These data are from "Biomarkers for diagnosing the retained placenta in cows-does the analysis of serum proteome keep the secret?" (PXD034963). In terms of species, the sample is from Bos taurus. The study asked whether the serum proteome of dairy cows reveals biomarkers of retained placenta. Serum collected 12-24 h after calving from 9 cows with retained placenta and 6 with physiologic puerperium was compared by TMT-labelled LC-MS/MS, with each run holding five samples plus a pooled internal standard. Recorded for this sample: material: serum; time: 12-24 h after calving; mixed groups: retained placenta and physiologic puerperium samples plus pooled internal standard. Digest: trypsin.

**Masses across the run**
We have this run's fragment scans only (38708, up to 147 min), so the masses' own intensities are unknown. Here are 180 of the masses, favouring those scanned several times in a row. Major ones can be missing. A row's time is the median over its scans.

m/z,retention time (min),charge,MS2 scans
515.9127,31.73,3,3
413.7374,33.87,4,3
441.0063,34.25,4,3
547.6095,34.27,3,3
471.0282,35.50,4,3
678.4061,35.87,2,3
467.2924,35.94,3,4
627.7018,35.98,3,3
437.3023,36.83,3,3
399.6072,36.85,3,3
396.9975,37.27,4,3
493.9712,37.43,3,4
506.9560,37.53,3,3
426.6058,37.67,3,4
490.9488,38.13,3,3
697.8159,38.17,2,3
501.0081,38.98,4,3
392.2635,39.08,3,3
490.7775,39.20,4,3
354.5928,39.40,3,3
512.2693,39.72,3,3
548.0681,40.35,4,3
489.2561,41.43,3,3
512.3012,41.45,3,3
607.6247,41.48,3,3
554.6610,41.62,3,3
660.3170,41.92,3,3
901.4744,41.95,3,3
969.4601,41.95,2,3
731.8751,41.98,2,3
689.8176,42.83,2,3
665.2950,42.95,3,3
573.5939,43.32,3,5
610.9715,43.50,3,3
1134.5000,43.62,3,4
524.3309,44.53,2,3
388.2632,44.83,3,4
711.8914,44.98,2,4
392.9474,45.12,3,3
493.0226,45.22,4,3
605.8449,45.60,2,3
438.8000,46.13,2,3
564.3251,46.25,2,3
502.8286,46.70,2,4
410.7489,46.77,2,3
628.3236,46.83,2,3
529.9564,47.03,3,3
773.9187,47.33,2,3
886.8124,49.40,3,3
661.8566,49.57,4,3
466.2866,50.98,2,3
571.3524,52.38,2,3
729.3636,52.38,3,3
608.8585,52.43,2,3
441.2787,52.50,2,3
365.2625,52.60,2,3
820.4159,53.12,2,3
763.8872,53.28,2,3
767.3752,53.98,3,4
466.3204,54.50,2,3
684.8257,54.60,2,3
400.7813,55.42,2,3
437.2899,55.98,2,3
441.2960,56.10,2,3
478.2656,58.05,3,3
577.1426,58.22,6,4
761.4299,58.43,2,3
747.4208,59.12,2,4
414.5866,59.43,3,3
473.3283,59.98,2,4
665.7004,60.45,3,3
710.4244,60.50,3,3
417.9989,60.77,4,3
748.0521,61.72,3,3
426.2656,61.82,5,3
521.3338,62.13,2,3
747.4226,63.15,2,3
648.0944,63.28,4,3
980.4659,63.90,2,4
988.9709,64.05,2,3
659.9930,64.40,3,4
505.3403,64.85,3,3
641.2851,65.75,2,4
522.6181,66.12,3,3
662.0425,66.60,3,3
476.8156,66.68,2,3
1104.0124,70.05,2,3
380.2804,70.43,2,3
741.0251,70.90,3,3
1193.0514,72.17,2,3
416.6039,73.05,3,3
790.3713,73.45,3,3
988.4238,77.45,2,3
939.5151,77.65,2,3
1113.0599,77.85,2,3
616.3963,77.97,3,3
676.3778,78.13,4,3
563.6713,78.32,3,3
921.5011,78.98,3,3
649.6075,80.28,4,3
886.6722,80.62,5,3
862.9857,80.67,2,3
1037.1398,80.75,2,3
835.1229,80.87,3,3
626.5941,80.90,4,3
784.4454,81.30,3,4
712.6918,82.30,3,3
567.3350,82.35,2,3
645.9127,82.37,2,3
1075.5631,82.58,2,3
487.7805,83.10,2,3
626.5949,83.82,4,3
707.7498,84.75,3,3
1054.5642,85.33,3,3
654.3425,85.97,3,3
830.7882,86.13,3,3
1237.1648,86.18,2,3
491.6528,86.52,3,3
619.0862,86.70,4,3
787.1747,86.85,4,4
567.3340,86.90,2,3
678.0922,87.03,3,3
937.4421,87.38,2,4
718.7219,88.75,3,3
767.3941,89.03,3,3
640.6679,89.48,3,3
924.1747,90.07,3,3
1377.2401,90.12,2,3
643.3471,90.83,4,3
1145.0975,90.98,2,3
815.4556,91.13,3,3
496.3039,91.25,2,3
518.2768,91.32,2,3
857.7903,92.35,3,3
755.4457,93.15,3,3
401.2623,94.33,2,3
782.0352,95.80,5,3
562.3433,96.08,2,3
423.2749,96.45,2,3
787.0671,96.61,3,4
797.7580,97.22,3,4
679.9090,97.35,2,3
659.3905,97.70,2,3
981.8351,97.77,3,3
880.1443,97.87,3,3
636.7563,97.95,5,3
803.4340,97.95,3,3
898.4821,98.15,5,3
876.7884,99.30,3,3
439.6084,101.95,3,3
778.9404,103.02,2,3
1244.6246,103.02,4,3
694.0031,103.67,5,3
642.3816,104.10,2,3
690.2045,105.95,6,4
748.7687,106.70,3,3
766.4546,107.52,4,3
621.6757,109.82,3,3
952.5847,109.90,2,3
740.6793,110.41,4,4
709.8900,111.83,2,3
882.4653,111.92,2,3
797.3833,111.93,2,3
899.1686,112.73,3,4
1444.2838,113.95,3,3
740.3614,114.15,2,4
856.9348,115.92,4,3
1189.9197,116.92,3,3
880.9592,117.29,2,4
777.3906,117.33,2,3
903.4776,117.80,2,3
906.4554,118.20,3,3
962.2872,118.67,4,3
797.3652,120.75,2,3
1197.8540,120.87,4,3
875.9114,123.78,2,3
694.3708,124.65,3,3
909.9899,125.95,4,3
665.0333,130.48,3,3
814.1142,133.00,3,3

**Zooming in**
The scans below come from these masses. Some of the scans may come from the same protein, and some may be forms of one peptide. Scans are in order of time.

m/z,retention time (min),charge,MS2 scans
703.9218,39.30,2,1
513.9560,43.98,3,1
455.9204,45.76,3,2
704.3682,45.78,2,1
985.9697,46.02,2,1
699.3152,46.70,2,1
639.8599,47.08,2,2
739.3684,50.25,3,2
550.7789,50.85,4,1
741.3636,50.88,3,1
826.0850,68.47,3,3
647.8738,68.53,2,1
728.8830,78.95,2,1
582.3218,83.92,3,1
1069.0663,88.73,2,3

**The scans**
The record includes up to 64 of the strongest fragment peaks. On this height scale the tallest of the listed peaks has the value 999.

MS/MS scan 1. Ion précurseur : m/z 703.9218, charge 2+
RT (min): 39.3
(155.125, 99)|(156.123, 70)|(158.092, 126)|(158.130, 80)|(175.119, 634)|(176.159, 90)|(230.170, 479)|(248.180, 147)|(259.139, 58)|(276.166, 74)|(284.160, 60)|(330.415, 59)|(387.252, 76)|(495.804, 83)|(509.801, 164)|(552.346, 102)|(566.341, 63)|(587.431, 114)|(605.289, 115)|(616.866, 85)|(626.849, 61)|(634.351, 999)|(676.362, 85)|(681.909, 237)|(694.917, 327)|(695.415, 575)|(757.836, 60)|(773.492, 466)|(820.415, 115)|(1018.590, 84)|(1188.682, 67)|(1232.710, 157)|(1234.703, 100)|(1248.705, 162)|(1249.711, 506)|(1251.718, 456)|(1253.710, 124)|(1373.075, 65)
ID: [TMT6plex]-K[TMT6plex]ADGSTITR
How sure: very high
Protein: IGL@ protein (IGL@, Q3T101)
Fragment ions:
ion	m/z
y6	634.351
y1	175.119
prec-NH3 2+	695.415
whole tag	230.170
b3	773.492
prec-H2O 2+	694.917
b6 2+	509.801
b8	1232.710
y1-NH3	158.092
y8	820.415
b1	587.431
b8 2+	616.866
b6	1018.590
y2	276.166
b7 2+	566.341
y2-NH3	259.139

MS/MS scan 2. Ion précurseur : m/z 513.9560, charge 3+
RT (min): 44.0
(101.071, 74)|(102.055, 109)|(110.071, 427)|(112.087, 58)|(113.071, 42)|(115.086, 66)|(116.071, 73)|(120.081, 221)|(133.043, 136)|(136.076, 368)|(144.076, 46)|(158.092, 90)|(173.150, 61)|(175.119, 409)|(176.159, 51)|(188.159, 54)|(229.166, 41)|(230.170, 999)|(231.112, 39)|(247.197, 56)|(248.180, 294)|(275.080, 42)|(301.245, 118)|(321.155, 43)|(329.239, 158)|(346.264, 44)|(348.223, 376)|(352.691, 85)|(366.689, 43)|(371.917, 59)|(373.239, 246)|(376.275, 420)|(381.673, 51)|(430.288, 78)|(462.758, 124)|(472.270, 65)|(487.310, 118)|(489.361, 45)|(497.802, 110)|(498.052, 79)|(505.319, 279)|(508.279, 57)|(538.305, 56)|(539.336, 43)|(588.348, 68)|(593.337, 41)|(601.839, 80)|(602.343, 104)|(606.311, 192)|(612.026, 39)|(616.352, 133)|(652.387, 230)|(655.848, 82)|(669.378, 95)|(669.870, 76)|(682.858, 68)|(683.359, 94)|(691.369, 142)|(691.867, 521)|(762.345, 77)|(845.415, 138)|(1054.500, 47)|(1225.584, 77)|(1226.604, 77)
ID: [TMT6plex]-VTGENDK[TMT6plex]YR
How sure: very high
Protein: Fibrinogen gamma-B chain (FGG, P12799)
Fragment ions:
ion	m/z
whole tag	230.170
y1	175.119
y3 2+	348.223
Y immonium	136.076
y8 2+	606.311
b1	329.239
b6	845.415
b4	616.352
y5 2+	462.758
b3	487.310
a1	301.245
E immonium	102.055
b7 2+ isotope	602.343
y1-NH3	158.092
b7 2+	601.839
b2	430.288
R-NH3 immonium	112.087
prec-NH3 3+	508.279
y2-NH3	321.155
b7-NH3 2+	593.337

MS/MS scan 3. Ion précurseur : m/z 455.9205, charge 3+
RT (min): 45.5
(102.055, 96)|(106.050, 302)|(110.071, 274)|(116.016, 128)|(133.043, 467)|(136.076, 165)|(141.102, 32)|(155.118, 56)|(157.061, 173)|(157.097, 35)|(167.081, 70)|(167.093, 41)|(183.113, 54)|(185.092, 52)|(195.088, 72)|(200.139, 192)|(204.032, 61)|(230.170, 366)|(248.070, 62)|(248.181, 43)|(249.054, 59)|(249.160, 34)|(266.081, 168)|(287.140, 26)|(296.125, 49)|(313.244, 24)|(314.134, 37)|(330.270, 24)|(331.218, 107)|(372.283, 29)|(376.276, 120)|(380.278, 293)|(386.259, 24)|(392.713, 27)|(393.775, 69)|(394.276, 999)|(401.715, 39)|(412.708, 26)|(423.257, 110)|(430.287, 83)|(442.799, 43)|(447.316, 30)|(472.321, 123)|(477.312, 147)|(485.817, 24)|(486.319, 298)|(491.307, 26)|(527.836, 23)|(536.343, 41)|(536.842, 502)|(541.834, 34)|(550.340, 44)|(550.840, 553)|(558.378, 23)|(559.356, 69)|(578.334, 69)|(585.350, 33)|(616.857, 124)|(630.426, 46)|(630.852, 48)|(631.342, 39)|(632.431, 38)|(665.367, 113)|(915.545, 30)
ID: [TMT6plex]-TVK[TMT6plex]PSEC[Carbamidomethyl]S
How sure: very high
Protein: IGL@ protein (IGL@, Q3T101)
Fragment ions:
ion	m/z
b3 2+	394.276
b6 2+	550.840
C(cam) immonium	133.043
whole tag	230.170
y1	106.050
b5 2+	486.319
y2	266.081
b5-H2O 2+	477.312
b1	331.218
E immonium	102.055
b2	430.287
y2-H2O	248.070
internal PSE-H2O	296.125
b7 2+	630.852
b4 2+	442.799
internal PSE	314.134
b6-H2O 2+	541.834

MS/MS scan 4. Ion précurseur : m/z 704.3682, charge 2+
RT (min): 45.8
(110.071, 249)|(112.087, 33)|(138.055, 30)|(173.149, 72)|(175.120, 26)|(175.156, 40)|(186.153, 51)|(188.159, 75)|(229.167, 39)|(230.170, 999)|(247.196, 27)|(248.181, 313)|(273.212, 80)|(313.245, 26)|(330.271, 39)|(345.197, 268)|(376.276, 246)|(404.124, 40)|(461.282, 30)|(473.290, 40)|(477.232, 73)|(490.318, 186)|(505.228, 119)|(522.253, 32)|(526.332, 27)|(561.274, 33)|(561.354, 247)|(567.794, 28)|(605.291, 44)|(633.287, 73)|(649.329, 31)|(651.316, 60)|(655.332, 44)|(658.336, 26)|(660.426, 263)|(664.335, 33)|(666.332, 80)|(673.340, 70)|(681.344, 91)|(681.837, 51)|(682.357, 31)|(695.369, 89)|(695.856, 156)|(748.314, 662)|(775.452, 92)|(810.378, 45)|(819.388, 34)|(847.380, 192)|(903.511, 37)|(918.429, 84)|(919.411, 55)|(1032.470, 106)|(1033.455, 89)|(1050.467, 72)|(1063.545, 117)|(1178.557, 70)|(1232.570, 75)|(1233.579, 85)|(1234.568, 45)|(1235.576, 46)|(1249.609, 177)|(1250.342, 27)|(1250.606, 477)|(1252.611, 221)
ID: [TMT6plex]-DC[Carbamidomethyl]QDVANK[TMT6plex]
How sure: very high
Protein: Fibrinogen gamma-B chain (FGG, P12799)
Fragment ions:
ion	m/z
whole tag	230.170
b4	748.314
b1	345.197
y4	660.426
y3	561.354
y1	376.276
b5	847.380
y2	490.318
prec-NH3 2+	695.856
b2	505.228
y7	1063.545
b7	1032.470
y5	775.452
prec-H2O 2+	695.369
a2	477.232
b3	633.287
a3	605.291
y2-NH3	473.290
internal C[Carbamidomethyl]QD	404.124
y6	903.511
a5	819.388

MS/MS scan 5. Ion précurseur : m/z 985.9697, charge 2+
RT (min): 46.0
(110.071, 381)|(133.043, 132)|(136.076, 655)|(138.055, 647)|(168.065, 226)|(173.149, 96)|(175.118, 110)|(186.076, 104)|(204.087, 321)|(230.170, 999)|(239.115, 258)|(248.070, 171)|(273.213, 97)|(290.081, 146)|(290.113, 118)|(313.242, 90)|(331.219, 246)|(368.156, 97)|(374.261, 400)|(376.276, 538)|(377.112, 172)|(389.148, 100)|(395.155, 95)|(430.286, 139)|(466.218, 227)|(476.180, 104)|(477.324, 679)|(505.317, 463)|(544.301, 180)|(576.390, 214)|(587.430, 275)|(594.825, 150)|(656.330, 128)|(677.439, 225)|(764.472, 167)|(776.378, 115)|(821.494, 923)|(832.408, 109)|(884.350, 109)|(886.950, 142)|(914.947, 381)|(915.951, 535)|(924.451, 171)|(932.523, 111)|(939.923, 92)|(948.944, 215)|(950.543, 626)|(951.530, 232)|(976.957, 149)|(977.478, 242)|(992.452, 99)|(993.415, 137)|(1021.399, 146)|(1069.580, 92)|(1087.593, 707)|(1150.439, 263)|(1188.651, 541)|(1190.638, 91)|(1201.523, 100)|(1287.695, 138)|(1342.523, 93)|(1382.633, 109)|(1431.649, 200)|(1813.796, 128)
ID: GSYSC[Carbamidomethyl]EVTHEGSTVTK[TMT6plex]
How sure: very high
Protein: IGL@ protein (IGL@, Q3T101)
Fragment ions:
ion	m/z
whole tag	230.170
y6	821.494
y8	1087.593
y2	477.324
Y immonium	136.076
y7	950.543
y9	1188.651
y1	376.276
H immonium	110.071
b10	1150.439
internal TH	239.115
y4	677.439
y15-NH3 2+	948.944
y3	576.390
y8 2+	544.301
internal SC[Carbamidomethyl]E	377.112
internal SC[Carbamidomethyl]	248.070
y5	764.472
y9 2+	594.825
prec-H2O 2+	976.957
internal C[Carbamidomethyl]E	290.081
b9	1021.399
y10	1287.695
a9	993.415
C(cam) immonium	133.043
b3-H2O	290.113
y7-H2O	932.523
y13 2+	832.408
b8	884.350
internal SC[Carbamidomethyl]EV	476.180
internal C[Carbamidomethyl]EV	389.148
internal THE	368.156
b4	395.155
y8-H2O	1069.580

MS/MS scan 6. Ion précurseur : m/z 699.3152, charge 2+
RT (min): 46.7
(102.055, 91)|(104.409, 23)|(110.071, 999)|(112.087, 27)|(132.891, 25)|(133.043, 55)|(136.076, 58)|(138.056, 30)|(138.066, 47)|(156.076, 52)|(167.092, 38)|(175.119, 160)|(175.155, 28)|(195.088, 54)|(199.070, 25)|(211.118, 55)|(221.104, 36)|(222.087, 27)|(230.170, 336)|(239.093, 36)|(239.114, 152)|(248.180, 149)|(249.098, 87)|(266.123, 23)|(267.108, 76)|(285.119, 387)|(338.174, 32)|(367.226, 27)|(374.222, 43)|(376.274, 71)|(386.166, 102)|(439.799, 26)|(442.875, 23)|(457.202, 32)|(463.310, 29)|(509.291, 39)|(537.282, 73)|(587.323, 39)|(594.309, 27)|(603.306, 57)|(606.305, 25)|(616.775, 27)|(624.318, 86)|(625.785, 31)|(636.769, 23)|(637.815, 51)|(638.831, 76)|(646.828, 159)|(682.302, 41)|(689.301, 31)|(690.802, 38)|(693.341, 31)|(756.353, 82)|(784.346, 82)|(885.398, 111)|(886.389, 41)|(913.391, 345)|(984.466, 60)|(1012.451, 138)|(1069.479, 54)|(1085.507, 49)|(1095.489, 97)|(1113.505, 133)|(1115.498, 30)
ID: [TMT6plex]-GSYSC[Carbamidomethyl]EVTHE
How sure: very high
Protein: IGL@ protein (IGL@, Q3T101)
Fragment ions:
ion	m/z
H immonium	110.071
y2	285.119
b6	913.391
whole tag	230.170
internal TH	239.114
b7	1012.451
b8	1113.505
a6	885.398
y3	386.166
b8-H2O	1095.489
E immonium	102.055
b4	624.318
a5	756.353
b5	784.346
y2-H2O	267.108
b3	537.282
a7	984.466
Y immonium	136.076
internal TH-CO	211.118
C(cam) immonium	133.043
a8	1085.507
b2	374.222
a3	509.291
prec-NH3 2+	690.802
internal TH-H2O	221.104
b9 2+	625.785
b9-H2O 2+	616.775
b4-H2O	606.305

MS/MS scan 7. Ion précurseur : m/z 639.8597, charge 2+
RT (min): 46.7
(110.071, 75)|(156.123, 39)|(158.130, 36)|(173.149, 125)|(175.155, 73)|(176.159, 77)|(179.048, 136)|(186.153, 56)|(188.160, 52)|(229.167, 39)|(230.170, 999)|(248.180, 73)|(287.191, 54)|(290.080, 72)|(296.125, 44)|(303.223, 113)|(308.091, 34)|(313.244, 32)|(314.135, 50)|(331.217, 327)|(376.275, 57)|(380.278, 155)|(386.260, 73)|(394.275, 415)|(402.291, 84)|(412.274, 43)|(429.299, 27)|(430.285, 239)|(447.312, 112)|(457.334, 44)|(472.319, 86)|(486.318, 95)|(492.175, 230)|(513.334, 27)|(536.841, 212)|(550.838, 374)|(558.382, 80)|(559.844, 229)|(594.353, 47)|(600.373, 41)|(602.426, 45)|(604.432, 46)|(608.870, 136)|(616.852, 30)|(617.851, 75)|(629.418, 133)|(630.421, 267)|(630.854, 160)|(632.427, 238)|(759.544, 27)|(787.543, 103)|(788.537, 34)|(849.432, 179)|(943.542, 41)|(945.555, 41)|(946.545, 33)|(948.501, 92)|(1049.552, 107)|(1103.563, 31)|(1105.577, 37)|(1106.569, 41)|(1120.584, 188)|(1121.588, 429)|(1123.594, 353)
Against scan 3, this peptide measures about 87.03 Da lighter. Recurring here: that scan's b1, b2, b5 2+ and b6 2+. Moved by the same mass: that scan's y2 to 179.048 (y1 here).
ID: [TMT6plex]-TVK[TMT6plex]PSEC[Carbamidomethyl]
How sure: high
Protein: IGL@ protein (IGL@, Q3T101)
Fragment ions:
ion	m/z
whole tag	230.170
b6 2+	550.838
b1	331.217
b2	430.285
y4	492.175
y5	849.432
prec-H2O 2+	630.854
y1	179.048
a1	303.223
b3	787.543
b5 2+	486.318
y6	948.501
a2	402.291
y2-H2O	290.080
internal PSE	314.135
internal PSE-H2O	296.125
b2-H2O	412.274
y2	308.091
a3	759.544

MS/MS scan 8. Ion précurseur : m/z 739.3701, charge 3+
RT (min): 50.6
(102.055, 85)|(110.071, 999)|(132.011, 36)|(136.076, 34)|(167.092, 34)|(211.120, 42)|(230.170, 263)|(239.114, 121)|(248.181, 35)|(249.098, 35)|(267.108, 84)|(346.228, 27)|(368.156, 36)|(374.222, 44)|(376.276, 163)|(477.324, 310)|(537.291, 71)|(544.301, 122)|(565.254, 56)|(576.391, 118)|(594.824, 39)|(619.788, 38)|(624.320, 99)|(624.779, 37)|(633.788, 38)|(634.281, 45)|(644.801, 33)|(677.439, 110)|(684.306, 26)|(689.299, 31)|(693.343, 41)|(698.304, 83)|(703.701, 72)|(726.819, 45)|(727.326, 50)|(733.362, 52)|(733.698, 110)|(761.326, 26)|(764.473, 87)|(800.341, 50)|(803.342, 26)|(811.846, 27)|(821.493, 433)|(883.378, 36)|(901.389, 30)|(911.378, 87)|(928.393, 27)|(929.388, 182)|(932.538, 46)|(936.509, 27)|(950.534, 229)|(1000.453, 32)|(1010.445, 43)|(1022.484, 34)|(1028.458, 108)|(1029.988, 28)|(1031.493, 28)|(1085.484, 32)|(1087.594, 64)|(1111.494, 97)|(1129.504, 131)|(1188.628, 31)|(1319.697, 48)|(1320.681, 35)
ID: none found

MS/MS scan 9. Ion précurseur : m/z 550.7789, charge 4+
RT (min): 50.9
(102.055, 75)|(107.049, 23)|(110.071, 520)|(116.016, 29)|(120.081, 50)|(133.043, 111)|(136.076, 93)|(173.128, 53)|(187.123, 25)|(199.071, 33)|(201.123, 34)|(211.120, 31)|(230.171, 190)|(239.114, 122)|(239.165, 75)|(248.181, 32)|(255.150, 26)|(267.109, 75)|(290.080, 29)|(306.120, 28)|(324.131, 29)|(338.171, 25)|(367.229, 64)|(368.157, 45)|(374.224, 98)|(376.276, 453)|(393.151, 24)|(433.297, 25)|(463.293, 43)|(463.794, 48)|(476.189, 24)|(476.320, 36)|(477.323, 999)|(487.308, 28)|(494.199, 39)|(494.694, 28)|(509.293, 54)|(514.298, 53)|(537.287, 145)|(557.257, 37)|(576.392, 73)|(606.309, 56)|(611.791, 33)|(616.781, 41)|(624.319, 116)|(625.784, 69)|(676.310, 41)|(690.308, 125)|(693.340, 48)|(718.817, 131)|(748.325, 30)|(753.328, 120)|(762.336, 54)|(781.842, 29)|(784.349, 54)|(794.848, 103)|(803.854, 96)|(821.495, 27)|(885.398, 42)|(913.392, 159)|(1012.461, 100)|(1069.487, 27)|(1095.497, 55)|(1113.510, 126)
Compared with scan 5, this peptide measures about 229.16 Da heavier. The peaks in common include scan 5's y1, y2, y3 and y6. Moved by the same mass: that scan's b4 to 624.319, b8 to 1113.510.
ID: [TMT6plex]-GSYSC[Carbamidomethyl]EVTHEGSTVTK[TMT6plex]
How sure: very high
Protein: IGL@ protein (IGL@, Q3T101)
Fragment ions:
ion	m/z
y2	477.323
H immonium	110.071
y1	376.276
whole tag	230.171
b6	913.392
b3	537.287
b11 2+	718.817
b8	1113.510
b10 2+	690.308
internal TH	239.114
b12-H2O 2+	753.328
b4	624.319
C(cam) immonium	133.043
b7	1012.461
b2	374.224
b13-H2O 2+	803.854
Y immonium	136.076
internal HE	267.109
E immonium	102.055
y2 2+	239.165
y3	576.392
b9 2+	625.784
b4-H2O	606.309
b8-H2O	1095.497
a3	509.293
b5	784.349
b12 2+	762.336
internal VT-CO	173.128
internal THE	368.157
a6	885.398
b9-H2O 2+	616.781
internal VT	201.123
internal TH-CO	211.120
internal C[Carbamidomethyl]E	290.080
internal HEG	324.131
internal HEG-H2O	306.120
y6	821.495

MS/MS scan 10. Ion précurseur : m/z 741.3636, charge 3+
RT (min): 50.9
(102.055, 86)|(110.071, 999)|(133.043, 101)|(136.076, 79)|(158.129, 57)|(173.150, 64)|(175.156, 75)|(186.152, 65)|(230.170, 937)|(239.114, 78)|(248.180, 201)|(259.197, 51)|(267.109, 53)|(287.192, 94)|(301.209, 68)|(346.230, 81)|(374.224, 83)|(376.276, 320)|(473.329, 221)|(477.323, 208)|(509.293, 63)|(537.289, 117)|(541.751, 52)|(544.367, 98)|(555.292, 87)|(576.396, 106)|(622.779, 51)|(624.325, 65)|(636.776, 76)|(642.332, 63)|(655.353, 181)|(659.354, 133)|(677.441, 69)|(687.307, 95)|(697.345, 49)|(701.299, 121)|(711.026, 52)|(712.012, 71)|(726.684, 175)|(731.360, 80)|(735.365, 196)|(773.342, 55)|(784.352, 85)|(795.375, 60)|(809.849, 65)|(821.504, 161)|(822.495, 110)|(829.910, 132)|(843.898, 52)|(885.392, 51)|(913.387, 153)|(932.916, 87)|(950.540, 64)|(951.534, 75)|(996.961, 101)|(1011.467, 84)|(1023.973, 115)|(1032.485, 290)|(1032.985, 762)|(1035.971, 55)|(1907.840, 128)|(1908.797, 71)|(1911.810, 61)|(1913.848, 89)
ID: not identified

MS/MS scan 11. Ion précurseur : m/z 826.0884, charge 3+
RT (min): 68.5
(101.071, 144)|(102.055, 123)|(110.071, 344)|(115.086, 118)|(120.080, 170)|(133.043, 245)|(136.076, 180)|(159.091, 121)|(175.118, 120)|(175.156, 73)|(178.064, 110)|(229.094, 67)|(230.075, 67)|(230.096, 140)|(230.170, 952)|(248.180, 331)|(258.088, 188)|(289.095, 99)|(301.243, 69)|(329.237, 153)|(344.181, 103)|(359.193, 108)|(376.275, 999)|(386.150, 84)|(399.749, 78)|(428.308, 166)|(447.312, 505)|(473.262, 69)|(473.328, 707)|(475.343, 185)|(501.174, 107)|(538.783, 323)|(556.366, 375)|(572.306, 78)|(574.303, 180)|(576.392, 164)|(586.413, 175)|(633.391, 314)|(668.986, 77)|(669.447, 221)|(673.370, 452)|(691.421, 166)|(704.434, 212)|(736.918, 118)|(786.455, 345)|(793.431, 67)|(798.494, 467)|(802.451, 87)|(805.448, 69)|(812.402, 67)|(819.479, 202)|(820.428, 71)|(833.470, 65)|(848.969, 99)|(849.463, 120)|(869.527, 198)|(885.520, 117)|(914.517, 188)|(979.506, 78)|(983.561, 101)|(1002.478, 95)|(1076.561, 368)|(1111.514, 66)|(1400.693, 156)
ID: [TMT6plex]-VVQLEANC[Carbamidomethyl]QEPC[Carbamidomethyl]QDTVK[TMT6plex]
How sure: very high
Protein: Fibrinogen gamma-B chain (FGG, P12799)
Fragment ions:
ion	m/z
y1	376.275
whole tag	230.170
b5	798.494
b3	556.366
y7	1076.561
y7 2+	538.783
C(cam) immonium	133.043
b4	669.447
y5	819.479
b6	869.527
y2	475.343
b2	428.308
y4	691.421
y3	576.392
b10	1400.693
b1	329.237
Q immonium	101.071
E immonium	102.055
internal PC[Carbamidomethyl]QD	501.174
b7	983.561
y5-NH3	802.451
internal PC[Carbamidomethyl]Q	386.150
y6	979.506
a1	301.243
Likely interfering peptide: [TMT6plex]-DQTVIQNTDGNNNEAWAK[TMT6plex], charge 3, m/z 826.08; its peaks: y2 447.312, b3 574.303, y3 633.391, b4 673.370, b5 786.455, y5 833.470, b6 914.517

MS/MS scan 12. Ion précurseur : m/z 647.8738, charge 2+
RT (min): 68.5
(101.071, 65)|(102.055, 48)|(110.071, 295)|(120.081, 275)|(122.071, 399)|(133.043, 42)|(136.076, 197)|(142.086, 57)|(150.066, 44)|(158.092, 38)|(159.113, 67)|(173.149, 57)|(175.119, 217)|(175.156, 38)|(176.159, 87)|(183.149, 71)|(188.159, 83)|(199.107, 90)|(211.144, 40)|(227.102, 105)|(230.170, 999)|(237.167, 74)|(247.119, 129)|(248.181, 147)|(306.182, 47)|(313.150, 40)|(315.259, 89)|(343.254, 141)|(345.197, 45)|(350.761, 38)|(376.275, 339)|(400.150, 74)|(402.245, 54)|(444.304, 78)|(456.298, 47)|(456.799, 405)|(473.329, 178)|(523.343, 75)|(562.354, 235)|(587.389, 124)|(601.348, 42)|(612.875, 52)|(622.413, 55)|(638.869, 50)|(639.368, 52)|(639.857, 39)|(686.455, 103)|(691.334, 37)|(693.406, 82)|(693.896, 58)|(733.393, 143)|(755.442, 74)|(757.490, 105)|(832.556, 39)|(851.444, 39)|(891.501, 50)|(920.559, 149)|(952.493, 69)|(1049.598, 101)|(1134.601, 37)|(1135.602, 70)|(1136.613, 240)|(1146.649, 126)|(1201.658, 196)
ID: [TMT6plex]-LTSSDWK[TMT6plex]
How sure: high
Protein: IGL@ protein (IGL@, Q3T101)
Fragment ions:
ion	m/z
whole tag	230.170
y1	376.275
y2	562.354
b5	733.393
b1	343.254
a1	315.259
b2	444.304
y6	952.493
prec-H2O 2+ isotope	639.368
prec-H2O 2+	638.869
y5	851.444

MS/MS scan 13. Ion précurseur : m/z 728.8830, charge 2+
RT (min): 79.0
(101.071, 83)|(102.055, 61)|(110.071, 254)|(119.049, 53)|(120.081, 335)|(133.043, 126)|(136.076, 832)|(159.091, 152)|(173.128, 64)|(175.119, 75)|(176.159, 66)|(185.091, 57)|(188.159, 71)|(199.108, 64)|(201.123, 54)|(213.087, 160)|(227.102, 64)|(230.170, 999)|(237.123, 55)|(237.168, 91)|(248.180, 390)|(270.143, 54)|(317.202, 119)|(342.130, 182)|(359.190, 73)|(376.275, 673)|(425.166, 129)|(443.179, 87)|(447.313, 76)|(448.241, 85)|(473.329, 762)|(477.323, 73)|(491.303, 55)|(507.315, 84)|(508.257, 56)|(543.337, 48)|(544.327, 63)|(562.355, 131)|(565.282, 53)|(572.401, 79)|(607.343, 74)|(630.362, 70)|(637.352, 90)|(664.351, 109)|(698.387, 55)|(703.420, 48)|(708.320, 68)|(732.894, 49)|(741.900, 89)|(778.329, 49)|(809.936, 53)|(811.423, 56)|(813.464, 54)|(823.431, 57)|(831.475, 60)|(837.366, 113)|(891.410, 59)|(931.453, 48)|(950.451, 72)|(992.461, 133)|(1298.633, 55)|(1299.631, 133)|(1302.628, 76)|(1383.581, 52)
ID: [TMT6plex]-SMMEEIMK[TMT6plex]
How sure: high
Protein: Fibrinogen gamma-B chain (FGG, P12799)
Fragment ions:
ion	m/z
whole tag	230.170
y1	376.275
b1	317.202
b5	837.366
b2	448.241
y2	507.315
b6	950.451
b4	708.320
E immonium	102.055

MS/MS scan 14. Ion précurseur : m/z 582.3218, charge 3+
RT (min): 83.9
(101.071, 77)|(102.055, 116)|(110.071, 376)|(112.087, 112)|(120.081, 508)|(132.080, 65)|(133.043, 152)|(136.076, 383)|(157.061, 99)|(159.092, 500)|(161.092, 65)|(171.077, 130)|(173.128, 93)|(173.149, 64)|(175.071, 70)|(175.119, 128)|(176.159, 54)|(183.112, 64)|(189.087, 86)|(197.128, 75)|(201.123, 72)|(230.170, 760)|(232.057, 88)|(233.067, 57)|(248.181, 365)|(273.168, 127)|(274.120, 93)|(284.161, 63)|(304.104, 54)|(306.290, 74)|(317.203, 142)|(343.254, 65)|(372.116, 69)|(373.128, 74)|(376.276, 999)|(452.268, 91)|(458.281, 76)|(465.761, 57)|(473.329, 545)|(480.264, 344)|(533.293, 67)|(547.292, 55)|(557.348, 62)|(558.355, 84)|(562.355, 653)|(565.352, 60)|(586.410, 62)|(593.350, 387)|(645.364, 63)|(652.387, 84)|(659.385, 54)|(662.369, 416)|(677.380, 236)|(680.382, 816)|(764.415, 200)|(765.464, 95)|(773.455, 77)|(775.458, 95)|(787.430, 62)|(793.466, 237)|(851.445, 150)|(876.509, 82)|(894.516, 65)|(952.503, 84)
Compared with scan 12, this peptide measures about 450.21 Da heavier. Shared peaks include scan 12's y1, y2 and y5. Moved by the same mass: that scan's b1 to 793.466 (b5 here), b2 to 894.516 (b6 here).
ID: [TMT6plex]-SYLSLTSSDWK[TMT6plex]
How sure: very high
Protein: IGL@ protein (IGL@, Q3T101)
Fragment ions:
ion	m/z
y1	376.276
b4	680.382
whole tag	230.170
y2	562.355
W immonium	159.092
b4-H2O	662.369
b3	593.350
Y immonium	136.076
b2	480.264
b5	793.466
y3	677.380
y4	764.415
y5	851.445
b1	317.203
internal TS-H2O	171.077
y2-NH3 2+	273.168
internal SS-H2O	157.061
b5-H2O	775.458
internal LS-CO	173.128
a2	452.268
internal TS	189.087
a4	652.387
b6-H2O	876.509
internal LS	201.123
internal SS	175.071
y7 2+	533.293
b6	894.516
internal TS-CO	161.092
internal LS-H2O	183.112
a3	565.352

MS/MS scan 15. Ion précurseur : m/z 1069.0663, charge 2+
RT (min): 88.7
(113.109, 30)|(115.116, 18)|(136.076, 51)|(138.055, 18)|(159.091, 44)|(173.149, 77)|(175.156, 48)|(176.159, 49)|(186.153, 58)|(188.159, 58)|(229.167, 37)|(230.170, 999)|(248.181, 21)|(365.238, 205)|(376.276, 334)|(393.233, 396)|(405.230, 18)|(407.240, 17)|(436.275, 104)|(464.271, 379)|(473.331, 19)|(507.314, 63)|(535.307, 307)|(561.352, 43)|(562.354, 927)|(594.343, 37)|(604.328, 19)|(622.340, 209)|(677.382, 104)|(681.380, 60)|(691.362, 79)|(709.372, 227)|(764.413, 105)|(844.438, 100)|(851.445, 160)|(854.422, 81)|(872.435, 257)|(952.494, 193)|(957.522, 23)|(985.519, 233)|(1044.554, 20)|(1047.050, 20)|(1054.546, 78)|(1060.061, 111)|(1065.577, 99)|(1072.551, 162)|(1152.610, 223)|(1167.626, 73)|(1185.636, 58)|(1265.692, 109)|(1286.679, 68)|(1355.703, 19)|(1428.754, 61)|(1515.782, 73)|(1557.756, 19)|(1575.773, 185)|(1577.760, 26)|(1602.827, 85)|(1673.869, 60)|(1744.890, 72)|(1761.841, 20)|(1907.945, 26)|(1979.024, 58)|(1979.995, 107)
Against scan 14, the neutral mass is about 392.17 Da heavier. Shared peaks include that scan's y1, y2, y3, y4 and y5. Moved by the same mass: scan 14's b1 to 709.372 (b5 here), b2 to 872.435 (b6 here), b3 to 985.519 (b7 here), b4 to 1072.551 (b8 here), b5 to 1185.636 (b9 here).
ID: [TMT6plex]-YAASSYLSLTSSDWK[TMT6plex]
How sure: very high
Protein: IGL@ protein (IGL@, Q3T101)
Fragment ions:
ion	m/z
whole tag	230.170
y2	562.354
b1	393.233
b2	464.271
y1	376.276
b3	535.307
b6	872.435
b7	985.519
b5	709.372
y8	1152.610
b4	622.340
a1	365.238
y6	952.494
b13	1575.773
b8	1072.551
y5	851.445
prec-H2O 2+	1060.061
y9	1265.692
y4	764.413
a2	436.275
y3	677.382
a6	844.438
y7	1065.577
y12	1602.827
b6-H2O	854.422
b5-H2O	691.362
b8-H2O	1054.546
b9-H2O	1167.626
y11	1515.782
y14	1744.890
b10	1286.679
a3	507.314
y10	1428.754
a5	681.380
y13	1673.869
b9	1185.636
Y immonium	136.076
W immonium	159.091
a4	594.343
a7	957.522
b14	1761.841
a8	1044.554
b11-H2O	1355.703
b13-H2O	1557.756
b4-H2O	604.328

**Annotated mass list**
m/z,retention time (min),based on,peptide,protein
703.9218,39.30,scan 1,[TMT6plex]-K[TMT6plex]ADGSTITR,IGL@
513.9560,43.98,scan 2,[TMT6plex]-VTGENDK[TMT6plex]YR,FGG
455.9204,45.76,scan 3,[TMT6plex]-TVK[TMT6plex]PSEC[Carbamidomethyl]S,IGL@
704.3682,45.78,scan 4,[TMT6plex]-DC[Carbamidomethyl]QDVANK[TMT6plex],FGG
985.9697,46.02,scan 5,GSYSC[Carbamidomethyl]EVTHEGSTVTK[TMT6plex],IGL@
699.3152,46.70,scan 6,[TMT6plex]-GSYSC[Carbamidomethyl]EVTHE,IGL@
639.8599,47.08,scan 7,[TMT6plex]-TVK[TMT6plex]PSEC[Carbamidomethyl],IGL@
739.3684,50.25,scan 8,no label,-
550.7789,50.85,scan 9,[TMT6plex]-GSYSC[Carbamidomethyl]EVTHEGSTVTK[TMT6plex],IGL@
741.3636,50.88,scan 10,no label,-
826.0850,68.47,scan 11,[TMT6plex]-VVQLEANC[Carbamidomethyl]QEPC[Carbamidomethyl]QDTVK[TMT6plex],FGG
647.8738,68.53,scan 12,[TMT6plex]-LTSSDWK[TMT6plex],IGL@
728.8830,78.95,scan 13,[TMT6plex]-SMMEEIMK[TMT6plex],FGG
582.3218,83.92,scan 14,[TMT6plex]-SYLSLTSSDWK[TMT6plex],IGL@
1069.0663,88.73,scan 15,[TMT6plex]-YAASSYLSLTSSDWK[TMT6plex],IGL@

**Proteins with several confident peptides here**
- Scans 1, 3, 5, 6, 7, 9, 12, 14 and 15: 8 peptides of IGL@ protein (IGL@, Q3T101). These scans cover residues 172-180, 195-209 and 212-235 of its 235 residues.
- Scans 2, 4, 11 and 13: 4 peptides of Fibrinogen gamma-B chain (FGG, P12799). These scans cover residues 112-119, 152-168, 176-183 and 292-300 of its 444 residues.